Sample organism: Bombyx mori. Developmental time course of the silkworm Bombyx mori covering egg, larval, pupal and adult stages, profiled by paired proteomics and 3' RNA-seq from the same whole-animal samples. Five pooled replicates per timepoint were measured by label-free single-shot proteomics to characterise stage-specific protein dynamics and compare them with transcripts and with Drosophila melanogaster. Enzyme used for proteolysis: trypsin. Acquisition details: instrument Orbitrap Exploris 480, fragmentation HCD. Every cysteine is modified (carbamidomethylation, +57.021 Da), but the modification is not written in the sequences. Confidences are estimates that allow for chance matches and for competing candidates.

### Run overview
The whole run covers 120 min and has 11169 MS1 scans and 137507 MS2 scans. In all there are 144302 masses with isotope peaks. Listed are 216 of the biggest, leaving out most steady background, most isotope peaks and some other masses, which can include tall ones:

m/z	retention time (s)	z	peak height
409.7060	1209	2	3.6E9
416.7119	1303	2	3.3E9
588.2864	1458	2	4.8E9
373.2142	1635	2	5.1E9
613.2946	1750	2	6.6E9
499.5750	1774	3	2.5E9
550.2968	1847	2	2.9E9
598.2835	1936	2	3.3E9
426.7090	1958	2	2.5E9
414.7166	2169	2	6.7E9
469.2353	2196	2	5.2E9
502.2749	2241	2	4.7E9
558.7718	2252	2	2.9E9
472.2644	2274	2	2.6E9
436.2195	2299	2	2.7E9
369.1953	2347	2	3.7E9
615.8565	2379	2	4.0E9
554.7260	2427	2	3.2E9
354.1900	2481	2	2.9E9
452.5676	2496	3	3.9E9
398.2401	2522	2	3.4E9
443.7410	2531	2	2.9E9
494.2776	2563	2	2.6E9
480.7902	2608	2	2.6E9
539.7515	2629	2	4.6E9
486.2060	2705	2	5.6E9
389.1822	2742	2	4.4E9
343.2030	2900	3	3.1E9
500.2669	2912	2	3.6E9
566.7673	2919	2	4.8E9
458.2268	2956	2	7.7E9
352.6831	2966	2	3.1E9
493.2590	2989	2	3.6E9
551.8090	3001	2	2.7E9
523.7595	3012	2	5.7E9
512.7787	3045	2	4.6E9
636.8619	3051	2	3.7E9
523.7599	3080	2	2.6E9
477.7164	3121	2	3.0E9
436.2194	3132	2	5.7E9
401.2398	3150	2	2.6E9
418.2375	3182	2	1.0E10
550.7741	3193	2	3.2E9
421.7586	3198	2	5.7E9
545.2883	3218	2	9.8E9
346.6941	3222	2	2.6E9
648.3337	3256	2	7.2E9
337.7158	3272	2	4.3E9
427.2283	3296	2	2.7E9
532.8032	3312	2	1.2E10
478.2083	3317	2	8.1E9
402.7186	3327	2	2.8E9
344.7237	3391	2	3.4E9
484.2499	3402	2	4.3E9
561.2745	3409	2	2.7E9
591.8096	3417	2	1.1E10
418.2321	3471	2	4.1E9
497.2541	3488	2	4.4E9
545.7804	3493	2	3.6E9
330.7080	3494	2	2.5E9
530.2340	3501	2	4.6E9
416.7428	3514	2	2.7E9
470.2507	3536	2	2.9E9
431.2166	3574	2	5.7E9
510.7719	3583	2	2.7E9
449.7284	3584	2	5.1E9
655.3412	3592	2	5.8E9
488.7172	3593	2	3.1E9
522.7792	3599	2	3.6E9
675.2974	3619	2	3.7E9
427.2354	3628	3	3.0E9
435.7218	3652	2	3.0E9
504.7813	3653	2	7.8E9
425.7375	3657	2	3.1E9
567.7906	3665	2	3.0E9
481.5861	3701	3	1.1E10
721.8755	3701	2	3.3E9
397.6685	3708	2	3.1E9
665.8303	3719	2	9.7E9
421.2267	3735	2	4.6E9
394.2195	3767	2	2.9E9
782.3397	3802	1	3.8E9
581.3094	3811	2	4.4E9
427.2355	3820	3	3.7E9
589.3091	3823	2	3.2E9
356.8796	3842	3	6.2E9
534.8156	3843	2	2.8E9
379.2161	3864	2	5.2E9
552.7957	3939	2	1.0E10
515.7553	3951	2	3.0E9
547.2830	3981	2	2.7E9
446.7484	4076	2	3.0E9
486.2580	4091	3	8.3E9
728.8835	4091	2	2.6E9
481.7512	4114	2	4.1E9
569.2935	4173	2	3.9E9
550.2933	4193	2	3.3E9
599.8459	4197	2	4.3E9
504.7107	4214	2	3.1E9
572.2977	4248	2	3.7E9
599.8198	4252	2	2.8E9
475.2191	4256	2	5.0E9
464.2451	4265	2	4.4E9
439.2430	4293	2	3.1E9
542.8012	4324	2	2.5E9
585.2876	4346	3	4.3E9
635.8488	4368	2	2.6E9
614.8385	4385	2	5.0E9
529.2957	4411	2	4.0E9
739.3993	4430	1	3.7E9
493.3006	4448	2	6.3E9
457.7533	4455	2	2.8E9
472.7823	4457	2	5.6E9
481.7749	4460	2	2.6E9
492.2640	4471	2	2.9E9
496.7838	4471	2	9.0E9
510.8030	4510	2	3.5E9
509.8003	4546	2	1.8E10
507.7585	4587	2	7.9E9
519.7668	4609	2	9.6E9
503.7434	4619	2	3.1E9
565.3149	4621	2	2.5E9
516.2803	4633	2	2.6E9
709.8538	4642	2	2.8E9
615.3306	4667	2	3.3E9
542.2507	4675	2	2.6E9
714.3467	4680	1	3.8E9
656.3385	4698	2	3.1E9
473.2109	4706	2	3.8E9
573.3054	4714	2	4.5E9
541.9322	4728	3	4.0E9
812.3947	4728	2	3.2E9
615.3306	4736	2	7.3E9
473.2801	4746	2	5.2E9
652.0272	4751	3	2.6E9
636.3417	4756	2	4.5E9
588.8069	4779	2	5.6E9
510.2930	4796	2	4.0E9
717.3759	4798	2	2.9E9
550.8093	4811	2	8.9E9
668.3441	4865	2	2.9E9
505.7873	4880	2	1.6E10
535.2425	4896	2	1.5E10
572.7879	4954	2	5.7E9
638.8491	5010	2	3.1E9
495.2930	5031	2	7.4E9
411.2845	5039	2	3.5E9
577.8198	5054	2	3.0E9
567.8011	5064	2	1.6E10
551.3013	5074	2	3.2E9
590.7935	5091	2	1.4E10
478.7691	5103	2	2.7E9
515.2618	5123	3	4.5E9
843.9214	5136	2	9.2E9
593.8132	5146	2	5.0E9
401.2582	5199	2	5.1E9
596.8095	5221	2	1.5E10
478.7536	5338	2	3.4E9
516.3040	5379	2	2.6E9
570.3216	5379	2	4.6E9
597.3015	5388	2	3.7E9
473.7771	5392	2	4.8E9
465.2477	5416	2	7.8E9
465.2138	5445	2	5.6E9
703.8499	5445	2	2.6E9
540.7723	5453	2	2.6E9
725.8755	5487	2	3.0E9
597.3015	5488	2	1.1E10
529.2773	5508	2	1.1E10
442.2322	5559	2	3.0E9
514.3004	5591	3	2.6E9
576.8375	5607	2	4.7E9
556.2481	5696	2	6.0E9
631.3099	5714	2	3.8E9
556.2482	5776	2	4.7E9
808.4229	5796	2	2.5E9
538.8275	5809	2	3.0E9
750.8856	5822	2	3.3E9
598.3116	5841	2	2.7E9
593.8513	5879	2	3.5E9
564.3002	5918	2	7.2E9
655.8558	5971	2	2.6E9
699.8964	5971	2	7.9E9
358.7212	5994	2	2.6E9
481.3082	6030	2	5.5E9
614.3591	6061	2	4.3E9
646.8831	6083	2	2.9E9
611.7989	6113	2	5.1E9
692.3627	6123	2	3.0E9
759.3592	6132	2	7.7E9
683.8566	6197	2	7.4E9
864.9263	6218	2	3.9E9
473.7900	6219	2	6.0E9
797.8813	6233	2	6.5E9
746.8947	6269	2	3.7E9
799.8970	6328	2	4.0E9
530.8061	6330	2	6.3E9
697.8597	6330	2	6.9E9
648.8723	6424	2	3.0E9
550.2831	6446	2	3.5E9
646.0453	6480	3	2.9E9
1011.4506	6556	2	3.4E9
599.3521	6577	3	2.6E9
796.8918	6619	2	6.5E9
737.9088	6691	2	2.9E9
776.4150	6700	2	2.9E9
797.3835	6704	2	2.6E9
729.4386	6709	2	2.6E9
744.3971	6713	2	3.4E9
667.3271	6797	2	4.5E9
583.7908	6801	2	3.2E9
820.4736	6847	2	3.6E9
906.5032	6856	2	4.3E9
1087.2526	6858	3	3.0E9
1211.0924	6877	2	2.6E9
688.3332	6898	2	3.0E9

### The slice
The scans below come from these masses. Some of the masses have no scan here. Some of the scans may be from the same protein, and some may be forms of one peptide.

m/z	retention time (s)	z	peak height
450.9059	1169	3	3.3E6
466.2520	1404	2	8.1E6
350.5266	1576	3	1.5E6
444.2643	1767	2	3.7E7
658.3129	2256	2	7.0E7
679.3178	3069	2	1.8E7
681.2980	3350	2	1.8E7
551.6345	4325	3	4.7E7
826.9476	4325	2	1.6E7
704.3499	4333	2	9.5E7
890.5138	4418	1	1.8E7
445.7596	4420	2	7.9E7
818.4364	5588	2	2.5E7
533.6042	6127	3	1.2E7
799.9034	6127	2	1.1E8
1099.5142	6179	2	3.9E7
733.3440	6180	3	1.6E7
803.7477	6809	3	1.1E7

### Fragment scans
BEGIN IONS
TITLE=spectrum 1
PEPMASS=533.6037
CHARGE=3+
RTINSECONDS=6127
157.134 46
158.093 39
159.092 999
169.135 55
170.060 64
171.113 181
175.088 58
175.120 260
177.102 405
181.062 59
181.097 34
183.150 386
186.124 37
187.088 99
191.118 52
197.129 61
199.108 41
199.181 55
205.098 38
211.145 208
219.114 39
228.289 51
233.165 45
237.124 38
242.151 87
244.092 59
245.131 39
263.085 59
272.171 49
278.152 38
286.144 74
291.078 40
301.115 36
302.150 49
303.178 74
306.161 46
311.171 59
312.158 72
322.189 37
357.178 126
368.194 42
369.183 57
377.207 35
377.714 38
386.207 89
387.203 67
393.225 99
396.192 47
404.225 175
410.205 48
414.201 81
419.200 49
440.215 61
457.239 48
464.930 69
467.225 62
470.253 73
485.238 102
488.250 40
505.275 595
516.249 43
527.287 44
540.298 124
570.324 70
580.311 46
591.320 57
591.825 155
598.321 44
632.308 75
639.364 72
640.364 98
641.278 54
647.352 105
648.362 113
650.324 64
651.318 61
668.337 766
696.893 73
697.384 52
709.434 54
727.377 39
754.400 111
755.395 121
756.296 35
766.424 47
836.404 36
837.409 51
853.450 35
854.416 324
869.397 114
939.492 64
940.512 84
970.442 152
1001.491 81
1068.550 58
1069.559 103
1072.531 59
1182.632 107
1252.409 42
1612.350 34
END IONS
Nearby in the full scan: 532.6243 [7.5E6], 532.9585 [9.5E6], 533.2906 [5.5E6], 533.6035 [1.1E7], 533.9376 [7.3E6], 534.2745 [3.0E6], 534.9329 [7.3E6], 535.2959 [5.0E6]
Interpreted peaks:
| m/z | ion |
|---|---|
| 175.120 | y1 |
| 303.178 | y2 |
| 404.225 | y3 |
| 505.275 | y4 |
| 668.337 | y5 |
| 854.416 | y6 |
| 1001.491 | y7 |
| 1072.531 | y8 |
| 171.113 | b2 |
| 242.151 | b3 |
| 357.178 | b4 |
| 414.201 | b5 |
| 527.287 | b6 |
| 598.321 | b7 |
| 158.093 | y1-NH3 |
| 387.203 | y3-NH3 |
| 488.250 | y4-NH3 |
| 650.324 | y5-H2O |
| 651.318 | y5-NH3 |
| 836.404 | y6-H2O |
| 419.200 | y6-NH3(2+) |
| 396.192 | b5-H2O |
| 580.311 | b7-H2O |
| 727.377 | b8-H2O |
| 386.207 | a5 |
| 570.324 | a7 |
| 191.118 | internal AF-CO |
| 219.114 | internal AF |
| 244.092 | internal GAD |
| 301.115 | internal GADG |
| 159.092 | immonium W |
Top hit: IGADGLAFWYTTQR, probability 0.99

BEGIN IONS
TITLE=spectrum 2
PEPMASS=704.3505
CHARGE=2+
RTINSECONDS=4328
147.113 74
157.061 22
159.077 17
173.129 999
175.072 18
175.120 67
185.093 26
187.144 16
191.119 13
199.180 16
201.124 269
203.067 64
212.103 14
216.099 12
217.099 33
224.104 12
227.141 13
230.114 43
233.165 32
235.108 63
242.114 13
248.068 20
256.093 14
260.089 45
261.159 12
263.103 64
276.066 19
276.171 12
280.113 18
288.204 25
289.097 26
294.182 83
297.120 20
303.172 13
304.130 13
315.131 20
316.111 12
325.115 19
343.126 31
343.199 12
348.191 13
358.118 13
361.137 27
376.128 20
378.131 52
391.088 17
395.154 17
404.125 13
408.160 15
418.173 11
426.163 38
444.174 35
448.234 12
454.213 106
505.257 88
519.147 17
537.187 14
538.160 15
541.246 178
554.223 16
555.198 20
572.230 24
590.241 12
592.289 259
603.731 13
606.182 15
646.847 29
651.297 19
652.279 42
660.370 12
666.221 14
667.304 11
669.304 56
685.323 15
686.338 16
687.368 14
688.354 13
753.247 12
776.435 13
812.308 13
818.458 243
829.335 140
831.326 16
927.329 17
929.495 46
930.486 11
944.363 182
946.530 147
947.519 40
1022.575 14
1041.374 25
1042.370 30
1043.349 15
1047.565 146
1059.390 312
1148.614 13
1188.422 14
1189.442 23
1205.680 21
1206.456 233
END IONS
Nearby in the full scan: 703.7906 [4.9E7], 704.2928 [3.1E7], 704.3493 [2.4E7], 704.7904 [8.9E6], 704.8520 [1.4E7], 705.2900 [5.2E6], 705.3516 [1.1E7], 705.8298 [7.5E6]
Interpreted peaks:
| m/z | ion |
|---|---|
| 175.120 | y1 |
| 288.204 | y2 |
| 448.234 | y3 |
| 505.257 | y4 |
| 592.289 | y5 |
| 818.458 | y7 |
| 1047.565 | y9 |
| 1148.614 | y10 |
| 203.067 | b2 |
| 260.089 | b3 |
| 361.137 | b4 |
| 590.241 | b6 |
| 687.368 | y6-H2O |
| 688.354 | y6-NH3 |
| 929.495 | y8-NH3 |
| 343.126 | b4-H2O |
| 444.174 | b5-H2O |
| 572.230 | b6-H2O |
| 685.323 | b7-H2O |
| 175.072 | a2 |
| 343.199 | internal TQL |
Top hit: SDGTTQLLSGCLR, probability 0.99
Probable co-eluting peptide: SLFDDCQSCFK [z=2] - y1 147.113, b2 201.124, y2 294.182, b3 348.191, y3 454.213, y4 541.246, y5 669.304, y6 829.335, y7 944.363, y8 1059.390, y9 1206.456

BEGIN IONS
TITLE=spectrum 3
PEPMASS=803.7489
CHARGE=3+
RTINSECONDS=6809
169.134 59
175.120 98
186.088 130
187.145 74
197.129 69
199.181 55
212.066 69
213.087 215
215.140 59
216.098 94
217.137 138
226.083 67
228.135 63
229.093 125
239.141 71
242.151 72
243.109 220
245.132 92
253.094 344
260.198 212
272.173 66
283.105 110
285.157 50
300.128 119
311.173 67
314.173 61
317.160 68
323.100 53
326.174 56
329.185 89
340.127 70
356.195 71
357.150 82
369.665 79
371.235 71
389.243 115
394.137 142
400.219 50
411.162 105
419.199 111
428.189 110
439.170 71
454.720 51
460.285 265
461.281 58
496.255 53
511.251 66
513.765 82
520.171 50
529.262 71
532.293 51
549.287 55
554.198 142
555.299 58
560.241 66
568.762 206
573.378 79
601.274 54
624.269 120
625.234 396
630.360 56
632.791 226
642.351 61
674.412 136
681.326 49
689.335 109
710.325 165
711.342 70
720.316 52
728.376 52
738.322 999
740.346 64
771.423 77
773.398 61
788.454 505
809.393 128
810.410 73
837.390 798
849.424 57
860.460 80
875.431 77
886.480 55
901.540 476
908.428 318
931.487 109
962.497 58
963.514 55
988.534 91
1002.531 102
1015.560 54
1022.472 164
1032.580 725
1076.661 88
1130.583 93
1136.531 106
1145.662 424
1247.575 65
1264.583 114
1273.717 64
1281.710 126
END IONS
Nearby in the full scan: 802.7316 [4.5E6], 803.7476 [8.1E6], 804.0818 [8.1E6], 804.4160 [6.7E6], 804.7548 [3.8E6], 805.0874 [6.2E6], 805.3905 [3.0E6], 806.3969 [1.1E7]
Interpreted peaks:
| m/z | ion |
|---|---|
| 260.198 | y2 |
| 389.243 | y3 |
| 674.412 | y6 |
| 788.454 | y7 |
| 901.540 | y8 |
| 1032.580 | y9 |
| 1145.662 | y10 |
| 1273.717 | y11 |
| 253.094 | b2 |
| 439.170 | b3 |
| 554.198 | b4 |
| 625.234 | b5 |
| 738.322 | b6 |
| 369.665 | b6(2+) |
| 837.390 | b7 |
| 419.199 | b7(2+) |
| 908.428 | b8 |
| 454.720 | b8(2+) |
| 1022.472 | b9 |
| 568.762 | b10(2+) |
| 1264.583 | b11 |
| 632.791 | b11(2+) |
| 689.335 | b12(2+) |
| 371.235 | y3-H2O |
| 771.423 | y7-NH3 |
| 1015.560 | y9-NH3 |
| 720.316 | b6-H2O |
| 560.241 | b10-NH3(2+) |
| 710.325 | a6 |
| 809.393 | a7 |
| 186.088 | internal AN |
| 187.145 | internal TI-CO |
| 197.129 | internal TI-H2O |
| 215.140 | internal TI |
| 216.098 | internal NT |
| 217.137 | internal LM-CO |
| 228.135 | internal IN |
| 229.093 | internal NN |
| 242.151 | internal QL |
| 243.109 | internal NQ |
| 245.132 | internal LM |
| 285.157 | internal VAN |
| 311.173 | internal INT-H2O |
| 314.173 | internal IAE |
| 329.185 | internal INT |
| 356.195 | internal NQL |
| 357.150 | internal NNQ |
| 400.219 | internal NTIA |
| 428.189 | internal ANNQ |
Top hit: HDWDALVANNQLMINTIAELK, probability 0.99

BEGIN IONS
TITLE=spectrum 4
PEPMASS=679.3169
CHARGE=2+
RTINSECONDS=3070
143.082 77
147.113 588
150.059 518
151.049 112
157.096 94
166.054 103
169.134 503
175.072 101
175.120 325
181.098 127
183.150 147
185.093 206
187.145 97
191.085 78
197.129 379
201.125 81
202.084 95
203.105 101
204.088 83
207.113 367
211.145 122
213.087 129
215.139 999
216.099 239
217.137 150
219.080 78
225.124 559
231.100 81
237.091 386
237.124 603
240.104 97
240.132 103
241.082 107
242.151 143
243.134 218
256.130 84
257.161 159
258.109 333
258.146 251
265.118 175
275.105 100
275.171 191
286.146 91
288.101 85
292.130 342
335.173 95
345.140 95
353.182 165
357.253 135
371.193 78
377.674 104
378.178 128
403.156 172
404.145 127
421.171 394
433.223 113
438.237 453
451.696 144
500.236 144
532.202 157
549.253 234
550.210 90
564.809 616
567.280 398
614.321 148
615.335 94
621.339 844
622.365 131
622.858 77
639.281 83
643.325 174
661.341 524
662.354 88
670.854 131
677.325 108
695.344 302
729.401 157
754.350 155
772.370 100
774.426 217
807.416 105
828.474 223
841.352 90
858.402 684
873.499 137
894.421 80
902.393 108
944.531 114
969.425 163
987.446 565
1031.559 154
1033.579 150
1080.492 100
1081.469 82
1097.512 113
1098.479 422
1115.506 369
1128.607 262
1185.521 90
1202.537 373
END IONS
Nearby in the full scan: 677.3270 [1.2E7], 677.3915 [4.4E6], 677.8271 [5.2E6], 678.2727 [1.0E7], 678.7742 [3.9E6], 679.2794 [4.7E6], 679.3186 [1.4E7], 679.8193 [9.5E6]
Interpreted peaks:
| m/z | ion |
|---|---|
| 147.113 | y1 |
| 275.171 | y2 |
| 438.237 | y3 |
| 567.280 | y4 |
| 695.344 | y5 |
| 858.402 | y6 |
| 987.446 | y7 |
| 1115.506 | y8 |
| 1202.537 | y9 |
| 243.134 | b2 |
| 371.193 | b3 |
| 500.236 | b4 |
| 257.161 | y2-H2O |
| 258.146 | y2-NH3 |
| 677.325 | y5-H2O |
| 969.425 | y7-H2O |
| 1098.479 | y8-NH3 |
| 549.253 | y8-H2O(2+) |
| 1185.521 | y9-NH3 |
| 225.124 | b2-H2O |
| 353.182 | b3-H2O |
| 902.393 | b7-H2O |
| 215.139 | a2 |
| 345.140 | internal SQE |
| 421.171 | internal QEY |
Top hit: [Acetyl]-LSQEYQEYQK, probability 0.90

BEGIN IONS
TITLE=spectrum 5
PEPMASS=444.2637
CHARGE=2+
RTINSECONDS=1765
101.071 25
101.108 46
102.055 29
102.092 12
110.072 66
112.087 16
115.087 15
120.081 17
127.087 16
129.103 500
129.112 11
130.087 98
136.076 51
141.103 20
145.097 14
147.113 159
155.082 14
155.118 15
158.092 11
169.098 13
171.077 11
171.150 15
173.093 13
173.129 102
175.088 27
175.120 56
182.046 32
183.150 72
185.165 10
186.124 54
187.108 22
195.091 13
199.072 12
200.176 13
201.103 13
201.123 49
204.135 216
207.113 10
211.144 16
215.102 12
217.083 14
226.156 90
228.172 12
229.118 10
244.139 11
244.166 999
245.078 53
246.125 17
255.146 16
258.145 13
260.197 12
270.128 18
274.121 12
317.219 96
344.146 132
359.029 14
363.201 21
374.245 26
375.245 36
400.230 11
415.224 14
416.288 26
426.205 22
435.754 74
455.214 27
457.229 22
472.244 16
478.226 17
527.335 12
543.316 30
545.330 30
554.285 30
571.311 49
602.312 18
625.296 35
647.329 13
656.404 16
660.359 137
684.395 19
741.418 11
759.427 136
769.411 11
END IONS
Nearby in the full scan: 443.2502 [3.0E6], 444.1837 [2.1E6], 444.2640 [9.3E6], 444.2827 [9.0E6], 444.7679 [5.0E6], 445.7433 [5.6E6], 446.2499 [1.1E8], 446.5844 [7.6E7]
Interpreted peaks:
| m/z | ion |
|---|---|
| 147.113 | y1 |
| 204.135 | y2 |
| 317.219 | y3 |
| 416.288 | y4 |
| 545.330 | y5 |
| 660.359 | y6 |
| 759.427 | y7 |
| 228.172 | b2 |
| 472.244 | b4 |
| 571.311 | b5 |
| 684.395 | b6 |
| 741.418 | b7 |
| 129.103 | y1-H2O |
| 130.087 | y1-NH3 |
| 186.124 | y2-H2O |
| 187.108 | y2-NH3 |
| 211.144 | b2-NH3 |
| 455.214 | b4-NH3 |
| 554.285 | b5-NH3 |
| 101.108 | a1 |
| 200.176 | a2 |
| 543.316 | a5 |
| 656.404 | a6 |
| 435.754 | p-NH3(2+) |
| 344.146 | internal VDE |
| 457.229 | internal DEVI |
| 102.055 | immonium E |
Top hit: KVDEVIGK, probability 0.99

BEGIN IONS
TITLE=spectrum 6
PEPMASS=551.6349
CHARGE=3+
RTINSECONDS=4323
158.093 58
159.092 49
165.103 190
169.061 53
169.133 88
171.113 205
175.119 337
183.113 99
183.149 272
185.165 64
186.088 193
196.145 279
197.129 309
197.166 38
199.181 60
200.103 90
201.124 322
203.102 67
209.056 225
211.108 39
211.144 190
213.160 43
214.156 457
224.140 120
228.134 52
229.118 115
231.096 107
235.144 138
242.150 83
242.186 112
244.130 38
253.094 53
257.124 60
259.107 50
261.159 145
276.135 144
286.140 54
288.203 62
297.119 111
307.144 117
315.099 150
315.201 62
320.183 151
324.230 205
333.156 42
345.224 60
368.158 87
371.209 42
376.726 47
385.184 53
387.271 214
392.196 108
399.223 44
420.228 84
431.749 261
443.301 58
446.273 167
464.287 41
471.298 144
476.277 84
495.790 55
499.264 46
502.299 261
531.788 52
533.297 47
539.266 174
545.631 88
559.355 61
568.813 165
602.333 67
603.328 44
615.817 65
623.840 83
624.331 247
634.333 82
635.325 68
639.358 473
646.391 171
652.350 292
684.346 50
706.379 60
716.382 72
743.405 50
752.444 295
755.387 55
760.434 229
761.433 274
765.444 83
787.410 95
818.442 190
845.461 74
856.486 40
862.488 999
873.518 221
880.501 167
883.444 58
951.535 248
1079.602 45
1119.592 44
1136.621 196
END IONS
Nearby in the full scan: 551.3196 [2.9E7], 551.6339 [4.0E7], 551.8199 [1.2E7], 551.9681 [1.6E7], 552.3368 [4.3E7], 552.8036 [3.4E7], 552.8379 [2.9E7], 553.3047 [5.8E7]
Interpreted peaks:
| m/z | ion |
|---|---|
| 175.119 | y1 |
| 288.203 | y2 |
| 387.271 | y3 |
| 502.299 | y4 |
| 639.358 | y5 |
| 320.183 | y5(2+) |
| 752.444 | y6 |
| 376.726 | y6(2+) |
| 880.501 | y7 |
| 951.535 | y8 |
| 476.277 | y8(2+) |
| 1079.602 | y9 |
| 1136.621 | y10 |
| 568.813 | y10(2+) |
| 706.379 | y12(2+) |
| 242.150 | b2 |
| 158.093 | y1-NH3 |
| 862.488 | y7-H2O |
| 431.749 | y7-H2O(2+) |
| 531.788 | y9-NH3(2+) |
| 1119.592 | y10-NH3 |
| 623.840 | y11-H2O(2+) |
| 624.331 | y11-NH3(2+) |
| 224.140 | b2-H2O |
| 371.209 | b3-H2O |
| 499.264 | b4-H2O |
| 684.346 | b6-H2O |
| 755.387 | b7-H2O |
| 883.444 | b8-H2O |
| 214.156 | a2 |
| 545.631 | p-H2O(3+) |
| 185.165 | internal VL-CO |
| 186.088 | internal QG |
| 200.103 | internal QA |
| 213.160 | internal VL |
| 253.094 | internal HD |
| 257.124 | internal GQA |
| 261.159 | internal IF |
| 276.135 | internal FQ |
| 333.156 | internal FQG |
| 385.184 | internal QGQA |
Top hit: QIFQGQAQIHDVLR, probability 0.99

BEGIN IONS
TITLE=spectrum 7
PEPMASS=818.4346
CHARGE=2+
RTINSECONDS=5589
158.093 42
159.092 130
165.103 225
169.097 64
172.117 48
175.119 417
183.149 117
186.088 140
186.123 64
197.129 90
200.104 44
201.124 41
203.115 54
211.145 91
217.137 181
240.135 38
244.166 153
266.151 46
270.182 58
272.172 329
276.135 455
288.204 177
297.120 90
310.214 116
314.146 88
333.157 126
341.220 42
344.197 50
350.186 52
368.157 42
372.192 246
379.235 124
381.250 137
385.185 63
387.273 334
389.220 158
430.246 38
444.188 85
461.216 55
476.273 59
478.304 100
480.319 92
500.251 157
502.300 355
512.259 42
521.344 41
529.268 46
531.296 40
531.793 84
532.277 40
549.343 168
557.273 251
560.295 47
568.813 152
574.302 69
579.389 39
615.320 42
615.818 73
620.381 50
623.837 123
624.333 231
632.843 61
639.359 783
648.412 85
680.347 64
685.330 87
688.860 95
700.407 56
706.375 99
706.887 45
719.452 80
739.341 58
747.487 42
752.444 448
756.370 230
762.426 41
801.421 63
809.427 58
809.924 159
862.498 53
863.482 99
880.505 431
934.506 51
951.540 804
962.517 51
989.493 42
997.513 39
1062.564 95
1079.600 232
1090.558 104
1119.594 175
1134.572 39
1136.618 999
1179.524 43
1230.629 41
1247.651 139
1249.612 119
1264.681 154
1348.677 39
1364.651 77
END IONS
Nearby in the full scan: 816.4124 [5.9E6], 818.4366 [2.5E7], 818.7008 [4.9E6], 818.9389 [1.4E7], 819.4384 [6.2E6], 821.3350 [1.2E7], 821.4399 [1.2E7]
Relative to scan 6, this peptide measures about 17.03 Da lighter. Shared peaks include scan 6's y6, y7, y8, y8(2+), y9, y10, y10(2+) and y12(2+).
Interpreted peaks:
| m/z | ion |
|---|---|
| 175.119 | y1 |
| 288.204 | y2 |
| 387.273 | y3 |
| 502.300 | y4 |
| 639.359 | y5 |
| 752.444 | y6 |
| 880.505 | y7 |
| 951.540 | y8 |
| 476.273 | y8(2+) |
| 1079.600 | y9 |
| 1136.618 | y10 |
| 568.813 | y10(2+) |
| 1264.681 | y11 |
| 632.843 | y11(2+) |
| 706.375 | y12(2+) |
| 372.192 | b3 |
| 500.251 | b4 |
| 557.273 | b5 |
| 685.330 | b6 |
| 756.370 | b7 |
| 997.513 | b9 |
| 1134.572 | b10 |
| 1348.677 | b12 |
| 158.093 | y1-NH3 |
| 862.498 | y7-H2O |
| 863.482 | y7-NH3 |
| 934.506 | y8-NH3 |
| 1062.564 | y9-NH3 |
| 531.296 | y9-H2O(2+) |
| 531.793 | y9-NH3(2+) |
| 1119.594 | y10-NH3 |
| 560.295 | y10-NH3(2+) |
| 1247.651 | y11-NH3 |
| 623.837 | y11-H2O(2+) |
| 624.333 | y11-NH3(2+) |
| 739.341 | b7-NH3 |
| 197.129 | a2 |
| 344.197 | a3 |
| 809.427 | p-H2O(2+) |
| 809.924 | p-NH3(2+) |
| 186.088 | internal QG |
| 200.104 | internal QA |
| 276.135 | internal FQ |
| 314.146 | internal QGQ |
| 333.157 | internal FQG |
| 385.185 | internal QGQA |
| 389.220 | internal IFQ |
| 461.216 | internal FQGQ |
Top hit: [Gln->pyro-Glu]-QIFQGQAQIHDVLR, probability 0.99

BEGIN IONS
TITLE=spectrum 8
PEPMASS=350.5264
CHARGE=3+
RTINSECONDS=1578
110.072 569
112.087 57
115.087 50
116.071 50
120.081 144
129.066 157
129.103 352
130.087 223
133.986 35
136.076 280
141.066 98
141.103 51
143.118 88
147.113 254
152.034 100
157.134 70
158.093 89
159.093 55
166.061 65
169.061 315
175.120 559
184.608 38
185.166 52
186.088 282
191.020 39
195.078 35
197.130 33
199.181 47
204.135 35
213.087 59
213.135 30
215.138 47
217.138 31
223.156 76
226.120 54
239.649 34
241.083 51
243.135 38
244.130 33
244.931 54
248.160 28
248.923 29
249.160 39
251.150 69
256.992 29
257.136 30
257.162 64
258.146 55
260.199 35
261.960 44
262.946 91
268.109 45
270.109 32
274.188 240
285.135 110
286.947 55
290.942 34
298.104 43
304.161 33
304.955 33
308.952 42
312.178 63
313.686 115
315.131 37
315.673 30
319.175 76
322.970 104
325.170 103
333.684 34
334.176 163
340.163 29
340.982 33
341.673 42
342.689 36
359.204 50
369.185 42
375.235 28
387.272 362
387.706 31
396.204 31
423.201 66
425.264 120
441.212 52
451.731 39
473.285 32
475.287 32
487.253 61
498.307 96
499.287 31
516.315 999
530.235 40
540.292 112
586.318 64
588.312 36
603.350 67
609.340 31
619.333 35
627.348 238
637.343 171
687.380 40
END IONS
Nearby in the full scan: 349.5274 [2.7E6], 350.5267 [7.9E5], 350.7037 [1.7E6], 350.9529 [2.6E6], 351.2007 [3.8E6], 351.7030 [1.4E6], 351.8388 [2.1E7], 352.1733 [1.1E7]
Interpreted peaks:
| m/z | ion |
|---|---|
| 175.120 | y1 |
| 312.178 | y2 |
| 425.264 | y3 |
| 213.135 | y3(2+) |
| 540.292 | y4 |
| 637.343 | y5 |
| 319.175 | y5(2+) |
| 387.706 | y6(2+) |
| 158.093 | y1-NH3 |
| 619.333 | y5-H2O |
| 396.204 | b3-NH3 |
| 110.072 | immonium H |
| 112.087 | immonium R-NH3 |
| 120.081 | immonium F |
Top hit: KFHPDLHR, probability 0.99

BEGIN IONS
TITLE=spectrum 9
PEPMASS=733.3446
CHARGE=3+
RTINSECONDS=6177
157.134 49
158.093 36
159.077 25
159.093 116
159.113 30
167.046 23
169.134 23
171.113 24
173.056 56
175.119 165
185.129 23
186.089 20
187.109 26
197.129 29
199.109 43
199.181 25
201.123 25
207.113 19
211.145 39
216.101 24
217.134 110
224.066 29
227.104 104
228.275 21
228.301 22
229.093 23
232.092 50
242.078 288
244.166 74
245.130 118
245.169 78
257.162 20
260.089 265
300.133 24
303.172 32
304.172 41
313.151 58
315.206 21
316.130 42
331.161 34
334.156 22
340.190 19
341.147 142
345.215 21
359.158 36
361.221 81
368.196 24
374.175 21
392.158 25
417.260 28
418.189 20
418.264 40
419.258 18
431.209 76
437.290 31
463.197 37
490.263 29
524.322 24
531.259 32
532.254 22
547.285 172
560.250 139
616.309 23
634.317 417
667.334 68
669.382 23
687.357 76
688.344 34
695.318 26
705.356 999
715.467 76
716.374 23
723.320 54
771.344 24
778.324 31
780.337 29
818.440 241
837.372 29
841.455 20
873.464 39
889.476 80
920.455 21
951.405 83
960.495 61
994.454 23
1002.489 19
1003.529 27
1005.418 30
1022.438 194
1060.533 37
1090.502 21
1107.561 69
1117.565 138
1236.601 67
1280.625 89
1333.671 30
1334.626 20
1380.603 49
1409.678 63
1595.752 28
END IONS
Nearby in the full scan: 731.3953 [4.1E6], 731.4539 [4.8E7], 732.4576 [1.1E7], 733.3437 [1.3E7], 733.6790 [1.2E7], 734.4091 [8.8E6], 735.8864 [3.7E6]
Interpreted peaks:
| m/z | ion |
|---|---|
| 175.119 | y1 |
| 361.221 | y3 |
| 490.263 | y4 |
| 547.285 | y5 |
| 634.317 | y6 |
| 705.356 | y7 |
| 818.440 | y8 |
| 889.476 | y9 |
| 1003.529 | y10 |
| 1060.533 | y11 |
| 1117.565 | y12 |
| 1280.625 | y13 |
| 1409.678 | y14 |
| 1595.752 | y15 |
| 173.056 | b2 |
| 260.089 | b3 |
| 359.158 | b4 |
| 1380.603 | b13 |
| 158.093 | y1-NH3 |
| 257.162 | y2-NH3 |
| 616.309 | y6-H2O |
| 242.078 | b3-H2O |
| 341.147 | b4-H2O |
| 771.344 | b7-H2O |
| 232.092 | a3 |
| 331.161 | a4 |
| 157.134 | internal AI-CO |
| 159.077 | internal AS |
| 159.113 | internal SV-CO |
| 169.134 | internal VP-CO |
| 185.129 | internal AI |
| 186.089 | internal NA |
| 187.109 | internal SV |
| 197.129 | internal VP |
| 217.134 | internal PF-CO |
| 229.093 | internal GGN |
| 245.130 | internal PF |
| 300.133 | internal GGNA |
| 316.130 | internal WE |
| 334.156 | internal FW |
| 392.158 | internal YGGN |
| 431.209 | internal PFW |
| 463.197 | internal FWE |
| 560.250 | internal PFWE |
| 723.320 | internal PFWEY |
| 780.337 | internal PFWEYG |
| 159.093 | immonium W |
Top hit: DGSVPFWEYGGNAIASGESVR, probability 0.99

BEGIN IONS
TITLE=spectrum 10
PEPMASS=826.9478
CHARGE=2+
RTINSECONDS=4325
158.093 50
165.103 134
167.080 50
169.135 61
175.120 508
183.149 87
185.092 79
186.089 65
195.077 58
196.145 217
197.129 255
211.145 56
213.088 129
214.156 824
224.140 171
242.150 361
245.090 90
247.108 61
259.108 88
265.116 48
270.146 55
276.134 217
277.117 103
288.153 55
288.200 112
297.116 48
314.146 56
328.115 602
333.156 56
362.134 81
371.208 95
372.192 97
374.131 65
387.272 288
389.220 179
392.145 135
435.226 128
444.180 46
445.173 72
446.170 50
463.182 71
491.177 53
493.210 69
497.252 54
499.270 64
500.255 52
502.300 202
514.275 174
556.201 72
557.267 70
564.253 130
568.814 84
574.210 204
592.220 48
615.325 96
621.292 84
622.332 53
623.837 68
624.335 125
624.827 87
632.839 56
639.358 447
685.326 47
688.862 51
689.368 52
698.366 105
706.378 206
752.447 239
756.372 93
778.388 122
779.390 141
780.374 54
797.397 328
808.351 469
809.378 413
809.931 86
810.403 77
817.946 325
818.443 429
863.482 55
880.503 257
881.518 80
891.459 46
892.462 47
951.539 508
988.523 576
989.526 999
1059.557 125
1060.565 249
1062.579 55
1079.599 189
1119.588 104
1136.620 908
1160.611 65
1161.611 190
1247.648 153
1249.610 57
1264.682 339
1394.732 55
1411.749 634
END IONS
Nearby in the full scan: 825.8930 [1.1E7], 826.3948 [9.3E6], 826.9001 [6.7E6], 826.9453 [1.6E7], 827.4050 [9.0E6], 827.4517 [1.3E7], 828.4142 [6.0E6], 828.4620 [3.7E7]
The same neutral mass as scan 6, in a different charge state and at about the same time. Shared peaks include that scan's y5, y6, y7, y8, y9, y10, y10(2+) and y12(2+).
Interpreted peaks:
| m/z | ion |
|---|---|
| 175.120 | y1 |
| 288.200 | y2 |
| 387.272 | y3 |
| 502.300 | y4 |
| 639.358 | y5 |
| 752.447 | y6 |
| 880.503 | y7 |
| 951.539 | y8 |
| 1079.599 | y9 |
| 1136.620 | y10 |
| 568.814 | y10(2+) |
| 1264.682 | y11 |
| 632.839 | y11(2+) |
| 1411.749 | y12 |
| 706.378 | y12(2+) |
| 242.150 | b2 |
| 389.220 | b3 |
| 158.093 | y1-NH3 |
| 622.332 | y5-NH3 |
| 863.482 | y7-NH3 |
| 1062.579 | y9-NH3 |
| 1119.588 | y10-NH3 |
| 1247.648 | y11-NH3 |
| 623.837 | y11-H2O(2+) |
| 624.335 | y11-NH3(2+) |
| 1394.732 | y12-NH3 |
| 224.140 | b2-H2O |
| 371.208 | b3-H2O |
| 372.192 | b3-NH3 |
| 499.270 | b4-H2O |
| 500.255 | b4-NH3 |
| 685.326 | b6-NH3 |
| 756.372 | b7-NH3 |
| 1249.610 | b11-NH3 |
| 214.156 | a2 |
| 817.946 | p-H2O(2+) |
| 818.443 | p-NH3(2+) |
| 186.089 | internal QG |
| 276.134 | internal FQ |
| 314.146 | internal QGQ |
| 333.156 | internal FQG |
Top hit: QIFQGQAQIHDVLR, probability 0.99

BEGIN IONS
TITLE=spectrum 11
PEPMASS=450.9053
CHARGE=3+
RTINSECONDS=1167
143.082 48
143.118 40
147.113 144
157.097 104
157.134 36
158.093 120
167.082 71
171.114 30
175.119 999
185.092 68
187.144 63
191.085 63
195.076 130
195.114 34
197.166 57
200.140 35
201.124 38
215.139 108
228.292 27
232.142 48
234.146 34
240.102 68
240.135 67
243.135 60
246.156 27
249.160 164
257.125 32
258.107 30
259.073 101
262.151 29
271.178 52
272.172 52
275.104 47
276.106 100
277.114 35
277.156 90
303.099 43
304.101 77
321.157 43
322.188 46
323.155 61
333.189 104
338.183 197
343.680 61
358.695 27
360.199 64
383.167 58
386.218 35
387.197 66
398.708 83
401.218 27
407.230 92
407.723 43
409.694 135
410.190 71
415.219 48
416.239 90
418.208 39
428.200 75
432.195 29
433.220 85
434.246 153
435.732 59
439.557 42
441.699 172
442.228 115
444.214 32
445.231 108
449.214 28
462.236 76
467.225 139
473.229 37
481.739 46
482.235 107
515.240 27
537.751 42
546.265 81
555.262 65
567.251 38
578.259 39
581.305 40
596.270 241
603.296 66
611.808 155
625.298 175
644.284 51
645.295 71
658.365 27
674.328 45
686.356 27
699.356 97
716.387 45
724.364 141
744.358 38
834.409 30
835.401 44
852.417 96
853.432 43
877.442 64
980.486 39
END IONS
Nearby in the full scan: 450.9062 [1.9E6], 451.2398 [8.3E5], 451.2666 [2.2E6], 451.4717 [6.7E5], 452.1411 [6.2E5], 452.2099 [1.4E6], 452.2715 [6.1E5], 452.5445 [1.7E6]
Interpreted peaks:
| m/z | ion |
|---|---|
| 175.119 | y1 |
| 338.183 | y2 |
| 467.225 | y3 |
| 596.270 | y4 |
| 724.364 | y5 |
| 852.417 | y6 |
| 980.486 | y7 |
| 555.262 | y8(2+) |
| 611.808 | y9(2+) |
| 158.093 | y1-NH3 |
| 321.157 | y2-NH3 |
| 449.214 | y3-H2O |
| 578.259 | y4-H2O |
| 834.409 | y6-H2O |
| 835.401 | y6-NH3 |
| 481.739 | y7-H2O(2+) |
| 482.235 | y7-NH3(2+) |
| 546.265 | y8-H2O(2+) |
| 603.296 | y9-NH3(2+) |
| 445.231 | p-NH3(3+) |
Top hit: KLEQQKEEYR, probability 0.99

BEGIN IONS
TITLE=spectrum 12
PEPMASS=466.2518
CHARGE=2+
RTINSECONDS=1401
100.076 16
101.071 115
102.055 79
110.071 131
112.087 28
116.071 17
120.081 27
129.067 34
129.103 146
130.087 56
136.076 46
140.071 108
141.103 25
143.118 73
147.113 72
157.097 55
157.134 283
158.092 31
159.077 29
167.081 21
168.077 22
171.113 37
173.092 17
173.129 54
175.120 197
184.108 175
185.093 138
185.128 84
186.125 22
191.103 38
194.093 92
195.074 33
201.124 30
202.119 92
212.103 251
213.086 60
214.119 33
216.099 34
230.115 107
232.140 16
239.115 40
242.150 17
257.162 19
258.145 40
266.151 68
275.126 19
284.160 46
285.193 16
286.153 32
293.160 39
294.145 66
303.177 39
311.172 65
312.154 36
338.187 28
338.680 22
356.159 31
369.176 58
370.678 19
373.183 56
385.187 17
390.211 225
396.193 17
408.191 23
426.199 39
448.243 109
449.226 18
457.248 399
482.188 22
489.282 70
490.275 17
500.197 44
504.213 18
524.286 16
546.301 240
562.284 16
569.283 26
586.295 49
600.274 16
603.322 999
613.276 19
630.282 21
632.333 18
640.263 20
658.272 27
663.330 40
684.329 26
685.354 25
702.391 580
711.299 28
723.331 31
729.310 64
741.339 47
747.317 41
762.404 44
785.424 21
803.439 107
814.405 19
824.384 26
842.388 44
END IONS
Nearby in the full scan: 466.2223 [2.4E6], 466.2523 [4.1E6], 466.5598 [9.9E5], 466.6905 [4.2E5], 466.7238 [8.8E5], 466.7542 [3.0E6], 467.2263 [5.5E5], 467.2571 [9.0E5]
Interpreted peaks:
| m/z | ion |
|---|---|
| 175.120 | y1 |
| 303.177 | y2 |
| 390.211 | y3 |
| 489.282 | y4 |
| 546.301 | y5 |
| 603.322 | y6 |
| 702.391 | y7 |
| 803.439 | y8 |
| 230.115 | b2 |
| 158.092 | y1-NH3 |
| 286.153 | y2-NH3 |
| 373.183 | y3-NH3 |
| 586.295 | y6-NH3 |
| 293.160 | y6-H2O(2+) |
| 785.424 | y8-H2O |
| 212.103 | b2-H2O |
| 213.086 | b2-NH3 |
| 311.172 | b3-H2O |
| 312.154 | b3-NH3 |
| 369.176 | b4-NH3 |
| 426.199 | b5-NH3 |
| 524.286 | b6-H2O |
| 101.071 | a1 |
| 202.119 | a2 |
| 457.248 | p-H2O(2+) |
| 129.103 | internal VG-CO |
| 157.097 | internal VG |
| 173.129 | internal TV-CO |
| 201.124 | internal TV |
| 214.119 | internal VGG |
| 216.099 | internal SQ |
| 258.145 | internal TVG |
| 112.087 | immonium R-NH3 |
Top hit: QTVGGVSQR, probability 0.99

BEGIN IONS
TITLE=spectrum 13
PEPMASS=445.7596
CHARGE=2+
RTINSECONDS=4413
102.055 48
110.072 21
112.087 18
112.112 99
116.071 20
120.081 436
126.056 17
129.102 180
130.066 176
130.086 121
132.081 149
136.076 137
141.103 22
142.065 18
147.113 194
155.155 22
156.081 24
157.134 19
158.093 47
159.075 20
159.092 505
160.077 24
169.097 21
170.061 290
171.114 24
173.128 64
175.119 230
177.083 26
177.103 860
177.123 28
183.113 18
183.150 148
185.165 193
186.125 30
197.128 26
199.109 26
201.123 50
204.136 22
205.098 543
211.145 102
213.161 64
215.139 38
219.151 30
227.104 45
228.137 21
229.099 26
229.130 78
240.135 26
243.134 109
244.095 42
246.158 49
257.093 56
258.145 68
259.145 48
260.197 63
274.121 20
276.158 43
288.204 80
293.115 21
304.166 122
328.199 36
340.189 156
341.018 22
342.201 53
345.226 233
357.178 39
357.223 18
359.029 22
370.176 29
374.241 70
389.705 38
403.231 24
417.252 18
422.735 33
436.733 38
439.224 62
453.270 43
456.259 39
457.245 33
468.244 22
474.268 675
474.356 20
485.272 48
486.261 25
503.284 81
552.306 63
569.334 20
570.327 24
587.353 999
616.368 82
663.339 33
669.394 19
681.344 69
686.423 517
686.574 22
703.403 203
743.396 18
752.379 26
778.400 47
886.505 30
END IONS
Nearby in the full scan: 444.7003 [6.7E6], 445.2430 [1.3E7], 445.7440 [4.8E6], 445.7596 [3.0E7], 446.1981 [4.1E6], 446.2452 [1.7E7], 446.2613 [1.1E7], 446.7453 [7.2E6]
Interpreted peaks:
| m/z | ion |
|---|---|
| 175.119 | y1 |
| 246.158 | y2 |
| 345.226 | y3 |
| 474.268 | y4 |
| 587.353 | y5 |
| 686.423 | y6 |
| 205.098 | b2 |
| 304.166 | b3 |
| 417.252 | b4 |
| 158.093 | y1-NH3 |
| 229.130 | y2-NH3 |
| 328.199 | y3-NH3 |
| 456.259 | y4-H2O |
| 457.245 | y4-NH3 |
| 570.327 | y5-NH3 |
| 669.394 | y6-NH3 |
| 177.103 | a2 |
| 171.114 | internal VA |
| 185.165 | internal VI-CO |
| 213.161 | internal VI |
| 215.139 | internal IE-CO |
| 243.134 | internal IE |
| 342.201 | internal VIE |
| 102.055 | immonium E |
| 112.087 | immonium R-NH3 |
| 120.081 | immonium F |
Top hit: GFVIEVAR, probability 0.99
Probable co-eluting peptide: WSIENLK [z=2] - y1 147.113, y2 260.197, b2 274.121, y3 374.241, y4 503.284, y5 616.368, y6 703.403

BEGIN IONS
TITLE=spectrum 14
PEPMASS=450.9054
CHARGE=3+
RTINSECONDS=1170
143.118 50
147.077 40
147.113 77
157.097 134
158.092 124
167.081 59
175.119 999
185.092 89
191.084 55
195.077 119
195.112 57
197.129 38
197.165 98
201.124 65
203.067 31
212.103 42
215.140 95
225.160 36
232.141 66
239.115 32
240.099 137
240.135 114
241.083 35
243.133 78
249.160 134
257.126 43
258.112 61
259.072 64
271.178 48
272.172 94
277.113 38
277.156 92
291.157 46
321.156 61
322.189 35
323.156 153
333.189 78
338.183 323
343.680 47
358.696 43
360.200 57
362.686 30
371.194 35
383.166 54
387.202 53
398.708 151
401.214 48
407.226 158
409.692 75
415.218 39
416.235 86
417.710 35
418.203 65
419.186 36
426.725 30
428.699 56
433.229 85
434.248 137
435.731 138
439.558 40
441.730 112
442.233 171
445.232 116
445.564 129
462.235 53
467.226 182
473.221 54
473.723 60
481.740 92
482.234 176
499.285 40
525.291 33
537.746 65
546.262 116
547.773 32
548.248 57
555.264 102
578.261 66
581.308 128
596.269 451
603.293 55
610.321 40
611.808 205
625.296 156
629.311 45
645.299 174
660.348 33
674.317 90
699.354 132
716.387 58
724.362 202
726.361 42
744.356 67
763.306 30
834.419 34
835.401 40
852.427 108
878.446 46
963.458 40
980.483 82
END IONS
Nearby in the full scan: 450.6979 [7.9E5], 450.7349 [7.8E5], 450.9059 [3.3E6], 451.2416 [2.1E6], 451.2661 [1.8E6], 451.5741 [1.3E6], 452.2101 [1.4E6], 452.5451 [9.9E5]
Same precursor as scan 11 and at about the same time. Shared peaks include scan 11's y2, y3, y4, y5, y6, y7, y8(2+) and y9(2+).
Interpreted peaks:
| m/z | ion |
|---|---|
| 175.119 | y1 |
| 338.183 | y2 |
| 467.226 | y3 |
| 596.269 | y4 |
| 724.362 | y5 |
| 362.686 | y5(2+) |
| 852.427 | y6 |
| 980.483 | y7 |
| 555.264 | y8(2+) |
| 611.808 | y9(2+) |
| 499.285 | b4 |
| 158.092 | y1-NH3 |
| 321.156 | y2-NH3 |
| 578.261 | y4-H2O |
| 834.419 | y6-H2O |
| 835.401 | y6-NH3 |
| 417.710 | y6-H2O(2+) |
| 418.203 | y6-NH3(2+) |
| 963.458 | y7-NH3 |
| 481.740 | y7-H2O(2+) |
| 482.234 | y7-NH3(2+) |
| 546.262 | y8-H2O(2+) |
| 603.293 | y9-NH3(2+) |
| 225.160 | b2-NH3 |
| 610.321 | b5-NH3 |
| 445.232 | p-NH3(3+) |
| 215.140 | internal LE-CO |
| 243.133 | internal LE |
| 257.126 | internal QQ |
| 371.194 | internal LEQ |
| 445.564 | p-NH3(3+) isotope |
Top hit: KLEQQKEEYR, probability 0.99

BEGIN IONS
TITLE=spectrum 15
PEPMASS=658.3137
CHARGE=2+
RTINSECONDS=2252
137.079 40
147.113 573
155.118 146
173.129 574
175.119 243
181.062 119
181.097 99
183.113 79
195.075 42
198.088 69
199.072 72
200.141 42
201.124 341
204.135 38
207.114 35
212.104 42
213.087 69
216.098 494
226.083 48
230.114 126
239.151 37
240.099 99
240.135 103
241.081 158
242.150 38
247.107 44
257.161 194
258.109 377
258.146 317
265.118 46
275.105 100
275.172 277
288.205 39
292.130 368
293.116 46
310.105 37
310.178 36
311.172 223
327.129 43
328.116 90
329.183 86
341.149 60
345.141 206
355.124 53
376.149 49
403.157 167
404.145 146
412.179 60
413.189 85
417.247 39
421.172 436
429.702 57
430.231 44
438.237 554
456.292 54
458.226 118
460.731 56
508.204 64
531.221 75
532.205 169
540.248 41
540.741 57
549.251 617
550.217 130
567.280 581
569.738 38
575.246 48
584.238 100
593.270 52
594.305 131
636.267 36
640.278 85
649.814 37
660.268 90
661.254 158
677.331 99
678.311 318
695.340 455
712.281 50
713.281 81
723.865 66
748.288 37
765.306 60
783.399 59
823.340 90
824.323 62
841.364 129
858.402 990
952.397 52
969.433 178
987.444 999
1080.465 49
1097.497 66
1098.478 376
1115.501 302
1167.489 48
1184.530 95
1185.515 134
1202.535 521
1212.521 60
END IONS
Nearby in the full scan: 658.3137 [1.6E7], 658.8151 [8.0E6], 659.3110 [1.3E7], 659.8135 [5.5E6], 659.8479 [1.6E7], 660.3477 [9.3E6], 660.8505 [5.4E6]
Compared with scan 4, the neutral mass is about 42.01 Da lighter. Shared peaks include scan 4's y2, y3, y4, y5, y6, y7, y8 and y9. Shifted by that mass: that scan's b2 to 201.124, b3 to 329.183, b4 to 458.226.
Interpreted peaks:
| m/z | ion |
|---|---|
| 147.113 | y1 |
| 275.172 | y2 |
| 438.237 | y3 |
| 567.280 | y4 |
| 695.340 | y5 |
| 858.402 | y6 |
| 429.702 | y6(2+) |
| 987.444 | y7 |
| 1115.501 | y8 |
| 1202.535 | y9 |
| 201.124 | b2 |
| 329.183 | b3 |
| 458.226 | b4 |
| 257.161 | y2-H2O |
| 258.146 | y2-NH3 |
| 677.331 | y5-H2O |
| 678.311 | y5-NH3 |
| 969.433 | y7-H2O |
| 1097.497 | y8-H2O |
| 1098.478 | y8-NH3 |
| 549.251 | y8-H2O(2+) |
| 1184.530 | y9-H2O |
| 1185.515 | y9-NH3 |
| 183.113 | b2-H2O |
| 311.172 | b3-H2O |
| 173.129 | a2 |
| 430.231 | a4 |
| 198.088 | internal SQ-H2O |
| 216.098 | internal SQ |
| 230.114 | internal QE-CO |
| 240.099 | internal QE-H2O |
| 258.109 | internal QE |
| 265.118 | internal EY-CO |
| 275.105 | internal EY-H2O |
| 292.130 | internal YQ |
| 293.116 | internal EY |
| 327.129 | internal SQE-H2O |
| 345.141 | internal SQE |
| 421.172 | internal QEY |
| 508.204 | internal SQEY |
| 550.217 | internal EYQE |
| 584.238 | internal YQEY |
Top hit: LSQEYQEYQK, probability 0.99

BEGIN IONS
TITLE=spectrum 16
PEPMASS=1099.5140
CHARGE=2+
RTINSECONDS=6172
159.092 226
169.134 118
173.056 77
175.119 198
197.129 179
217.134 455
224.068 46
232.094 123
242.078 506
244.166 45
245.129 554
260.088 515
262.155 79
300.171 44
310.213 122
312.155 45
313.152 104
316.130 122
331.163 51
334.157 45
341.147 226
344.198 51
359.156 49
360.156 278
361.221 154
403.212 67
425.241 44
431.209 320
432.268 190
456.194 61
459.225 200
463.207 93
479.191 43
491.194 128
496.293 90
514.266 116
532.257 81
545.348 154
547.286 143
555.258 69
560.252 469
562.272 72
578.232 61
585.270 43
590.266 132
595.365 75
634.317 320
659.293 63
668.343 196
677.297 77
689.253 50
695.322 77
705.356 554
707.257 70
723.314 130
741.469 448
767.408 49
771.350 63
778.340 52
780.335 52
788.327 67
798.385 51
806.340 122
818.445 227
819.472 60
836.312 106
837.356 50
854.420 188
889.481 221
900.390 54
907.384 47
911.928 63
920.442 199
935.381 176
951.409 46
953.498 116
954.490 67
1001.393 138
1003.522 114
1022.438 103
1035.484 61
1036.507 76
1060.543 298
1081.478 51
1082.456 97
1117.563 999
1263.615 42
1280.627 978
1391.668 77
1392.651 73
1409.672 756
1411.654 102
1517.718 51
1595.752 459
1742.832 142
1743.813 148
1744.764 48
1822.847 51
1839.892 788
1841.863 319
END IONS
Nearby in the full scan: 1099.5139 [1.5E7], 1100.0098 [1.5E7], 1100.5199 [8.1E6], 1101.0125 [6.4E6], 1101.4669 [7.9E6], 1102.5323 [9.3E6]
The same neutral mass as scan 9, at another charge and at about the same time. The peaks in common include that scan's y8, y9, y10, y11, y12, y13, y14 and y15.
Interpreted peaks:
| m/z | ion |
|---|---|
| 175.119 | y1 |
| 361.221 | y3 |
| 547.286 | y5 |
| 634.317 | y6 |
| 705.356 | y7 |
| 818.445 | y8 |
| 889.481 | y9 |
| 1003.522 | y10 |
| 1060.543 | y11 |
| 1117.563 | y12 |
| 1280.627 | y13 |
| 1409.672 | y14 |
| 1595.752 | y15 |
| 798.385 | y15(2+) |
| 1742.832 | y16 |
| 920.442 | y17(2+) |
| 173.056 | b2 |
| 260.088 | b3 |
| 359.156 | b4 |
| 1081.478 | b9 |
| 344.198 | y3-NH3 |
| 1263.615 | y13-NH3 |
| 1391.668 | y14-H2O |
| 1392.651 | y14-NH3 |
| 1822.847 | y17-NH3 |
| 911.928 | y17-NH3(2+) |
| 242.078 | b3-H2O |
| 341.147 | b4-H2O |
| 585.270 | b6-H2O |
| 771.350 | b7-H2O |
| 900.390 | b8-H2O |
| 232.094 | a3 |
| 331.163 | a4 |
| 169.134 | internal VP-CO |
| 197.129 | internal VP |
| 217.134 | internal PF-CO |
| 245.129 | internal PF |
| 316.130 | internal WE |
| 334.157 | internal FW |
| 431.209 | internal PFW |
| 479.191 | internal WEY |
| 560.252 | internal PFWE |
| 723.314 | internal PFWEY |
| 780.335 | internal PFWEYG |
| 159.092 | immonium W |
Top hit: DGSVPFWEYGGNAIASGESVR, probability 0.99

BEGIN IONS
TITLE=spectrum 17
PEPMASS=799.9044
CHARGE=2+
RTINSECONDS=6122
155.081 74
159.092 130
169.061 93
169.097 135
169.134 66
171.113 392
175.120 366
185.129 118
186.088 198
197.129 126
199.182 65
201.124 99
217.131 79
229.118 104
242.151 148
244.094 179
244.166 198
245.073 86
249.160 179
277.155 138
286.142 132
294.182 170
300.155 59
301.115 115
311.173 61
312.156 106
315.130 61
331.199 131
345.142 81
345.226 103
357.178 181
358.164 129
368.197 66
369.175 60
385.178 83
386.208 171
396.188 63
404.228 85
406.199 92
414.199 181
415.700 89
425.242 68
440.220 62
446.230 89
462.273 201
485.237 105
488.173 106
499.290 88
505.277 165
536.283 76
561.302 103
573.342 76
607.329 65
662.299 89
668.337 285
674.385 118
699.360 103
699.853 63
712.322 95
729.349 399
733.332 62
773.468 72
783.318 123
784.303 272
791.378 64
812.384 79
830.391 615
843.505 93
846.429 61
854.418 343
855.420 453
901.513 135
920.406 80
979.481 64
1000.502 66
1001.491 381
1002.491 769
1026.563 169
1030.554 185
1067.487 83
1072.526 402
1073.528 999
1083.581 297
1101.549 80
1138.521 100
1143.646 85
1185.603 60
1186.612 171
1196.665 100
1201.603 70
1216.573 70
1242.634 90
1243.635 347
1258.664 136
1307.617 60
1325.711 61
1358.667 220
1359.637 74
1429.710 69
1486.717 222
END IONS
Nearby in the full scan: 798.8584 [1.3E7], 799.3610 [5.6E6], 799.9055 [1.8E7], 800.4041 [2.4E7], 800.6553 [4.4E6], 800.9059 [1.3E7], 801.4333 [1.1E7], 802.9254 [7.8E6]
Same neutral mass as scan 1, in a different charge state and at about the same time. Recurring here: that scan's b5, y1, y3, y4, y5, y6, y7 and y8.
Interpreted peaks:
| m/z | ion |
|---|---|
| 175.120 | y1 |
| 404.228 | y3 |
| 505.277 | y4 |
| 668.337 | y5 |
| 854.418 | y6 |
| 1001.491 | y7 |
| 1072.526 | y8 |
| 1185.603 | y9 |
| 1242.634 | y10 |
| 171.113 | b2 |
| 242.151 | b3 |
| 357.178 | b4 |
| 414.199 | b5 |
| 396.188 | b5-H2O |
| 244.094 | internal GAD |
| 286.142 | internal DGL |
| 301.115 | internal GADG |
| 159.092 | immonium W |
Top hit: IGADGLAFWYTTQR, probability 0.99

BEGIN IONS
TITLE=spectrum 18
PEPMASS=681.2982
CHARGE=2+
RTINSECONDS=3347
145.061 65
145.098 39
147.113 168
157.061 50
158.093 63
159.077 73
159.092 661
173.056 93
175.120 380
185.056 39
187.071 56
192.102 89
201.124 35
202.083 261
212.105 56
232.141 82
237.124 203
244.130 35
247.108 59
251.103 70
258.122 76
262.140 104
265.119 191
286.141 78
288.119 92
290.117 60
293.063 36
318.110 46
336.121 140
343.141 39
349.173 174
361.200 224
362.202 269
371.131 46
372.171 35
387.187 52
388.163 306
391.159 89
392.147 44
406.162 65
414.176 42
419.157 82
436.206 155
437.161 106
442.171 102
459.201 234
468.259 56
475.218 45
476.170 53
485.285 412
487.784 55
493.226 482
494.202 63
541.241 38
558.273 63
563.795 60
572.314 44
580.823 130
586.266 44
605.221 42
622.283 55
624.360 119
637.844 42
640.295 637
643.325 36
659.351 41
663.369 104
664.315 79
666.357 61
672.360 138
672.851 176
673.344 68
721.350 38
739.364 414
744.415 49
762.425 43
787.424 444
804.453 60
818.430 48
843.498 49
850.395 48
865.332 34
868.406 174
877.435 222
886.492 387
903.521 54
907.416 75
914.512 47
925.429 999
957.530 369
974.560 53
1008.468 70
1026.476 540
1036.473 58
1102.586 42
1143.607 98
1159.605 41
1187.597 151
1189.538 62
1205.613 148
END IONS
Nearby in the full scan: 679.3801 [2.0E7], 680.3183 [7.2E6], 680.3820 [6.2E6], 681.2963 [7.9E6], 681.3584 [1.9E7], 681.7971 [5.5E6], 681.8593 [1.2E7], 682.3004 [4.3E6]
Interpreted peaks:
| m/z | ion |
|---|---|
| 147.113 | y1 |
| 262.140 | y2 |
| 349.173 | y3 |
| 436.206 | y4 |
| 493.226 | y5 |
| 640.295 | y6 |
| 739.364 | y7 |
| 868.406 | y8 |
| 925.429 | y9 |
| 1026.476 | y10 |
| 1189.538 | y11 |
| 173.056 | b2 |
| 336.121 | b3 |
| 244.130 | y2-H2O |
| 475.218 | y5-H2O |
| 622.283 | y6-H2O |
| 721.350 | y7-H2O |
| 850.395 | y8-H2O |
| 907.416 | y9-H2O |
| 1008.468 | y10-H2O |
| 586.266 | y11-H2O(2+) |
| 318.110 | b3-H2O |
| 419.157 | b4-H2O |
| 605.221 | b6-H2O |
| 145.061 | a2 |
| 286.141 | internal GEV |
| 288.119 | internal TGE |
| 387.187 | internal TGEV |
Top hit: GDYTGEVFGSSDK, probability 0.99

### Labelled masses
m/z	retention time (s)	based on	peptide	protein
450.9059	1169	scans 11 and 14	KLEQQKEEYR	L-type lectin-like domain-containing protein (A0A8R2R1W2)
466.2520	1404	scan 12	QTVGGVSQR	L-type lectin-like domain-containing protein (A0A8R2R1W2)
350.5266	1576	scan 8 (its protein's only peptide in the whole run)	KFHPDLHR	DnaJ-8 (C7AQZ6) (rests on one peptide)
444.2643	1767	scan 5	KVDEVIGK	L-type lectin-like domain-containing protein (A0A8R2R1W2)
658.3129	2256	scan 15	LSQEYQEYQK	L-type lectin-like domain-containing protein (A0A8R2R1W2)
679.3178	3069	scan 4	[Acetyl]-LSQEYQEYQK	L-type lectin-like domain-containing protein (A0A8R2R1W2)
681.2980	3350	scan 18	GDYTGEVFGSSDK	L-type lectin-like domain-containing protein (A0A8R2R1W2)
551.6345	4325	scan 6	QIFQGQAQIHDVLR	L-type lectin-like domain-containing protein (A0A8R2R1W2)
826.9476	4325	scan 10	QIFQGQAQIHDVLR	L-type lectin-like domain-containing protein (A0A8R2R1W2)
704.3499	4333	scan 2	SDGTTQLLSGCLR	L-type lectin-like domain-containing protein (A0A8R2R1W2)
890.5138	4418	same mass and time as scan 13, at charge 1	GFVIEVAR	L-type lectin-like domain-containing protein (A0A8R2R1W2)
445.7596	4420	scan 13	GFVIEVAR	L-type lectin-like domain-containing protein (A0A8R2R1W2)
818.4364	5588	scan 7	[Gln->pyro-Glu]-QIFQGQAQIHDVLR	L-type lectin-like domain-containing protein (A0A8R2R1W2)
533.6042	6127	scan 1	IGADGLAFWYTTQR	L-type lectin-like domain-containing protein (A0A8R2R1W2)
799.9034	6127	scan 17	IGADGLAFWYTTQR	L-type lectin-like domain-containing protein (A0A8R2R1W2)
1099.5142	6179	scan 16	DGSVPFWEYGGNAIASGESVR	L-type lectin-like domain-containing protein (A0A8R2R1W2)
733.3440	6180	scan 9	DGSVPFWEYGGNAIASGESVR	L-type lectin-like domain-containing protein (A0A8R2R1W2)
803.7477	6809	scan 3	HDWDALVANNQLMINTIAELK	L-type lectin-like domain-containing protein (A0A8R2R1W2)

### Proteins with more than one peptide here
- Scans 1, 2, 3, 4, 5, 6, 7, 9, 10, 11, 12, 13, 14, 15, 16, 17 and 18: 11 peptides of L-type lectin-like domain-containing protein (A0A8R2R1W2). These scans cover residues 45-65, 102-128, 165-177, 271-290, 318-331, 336-343, 382-410 and 445-453 of its 505 residues.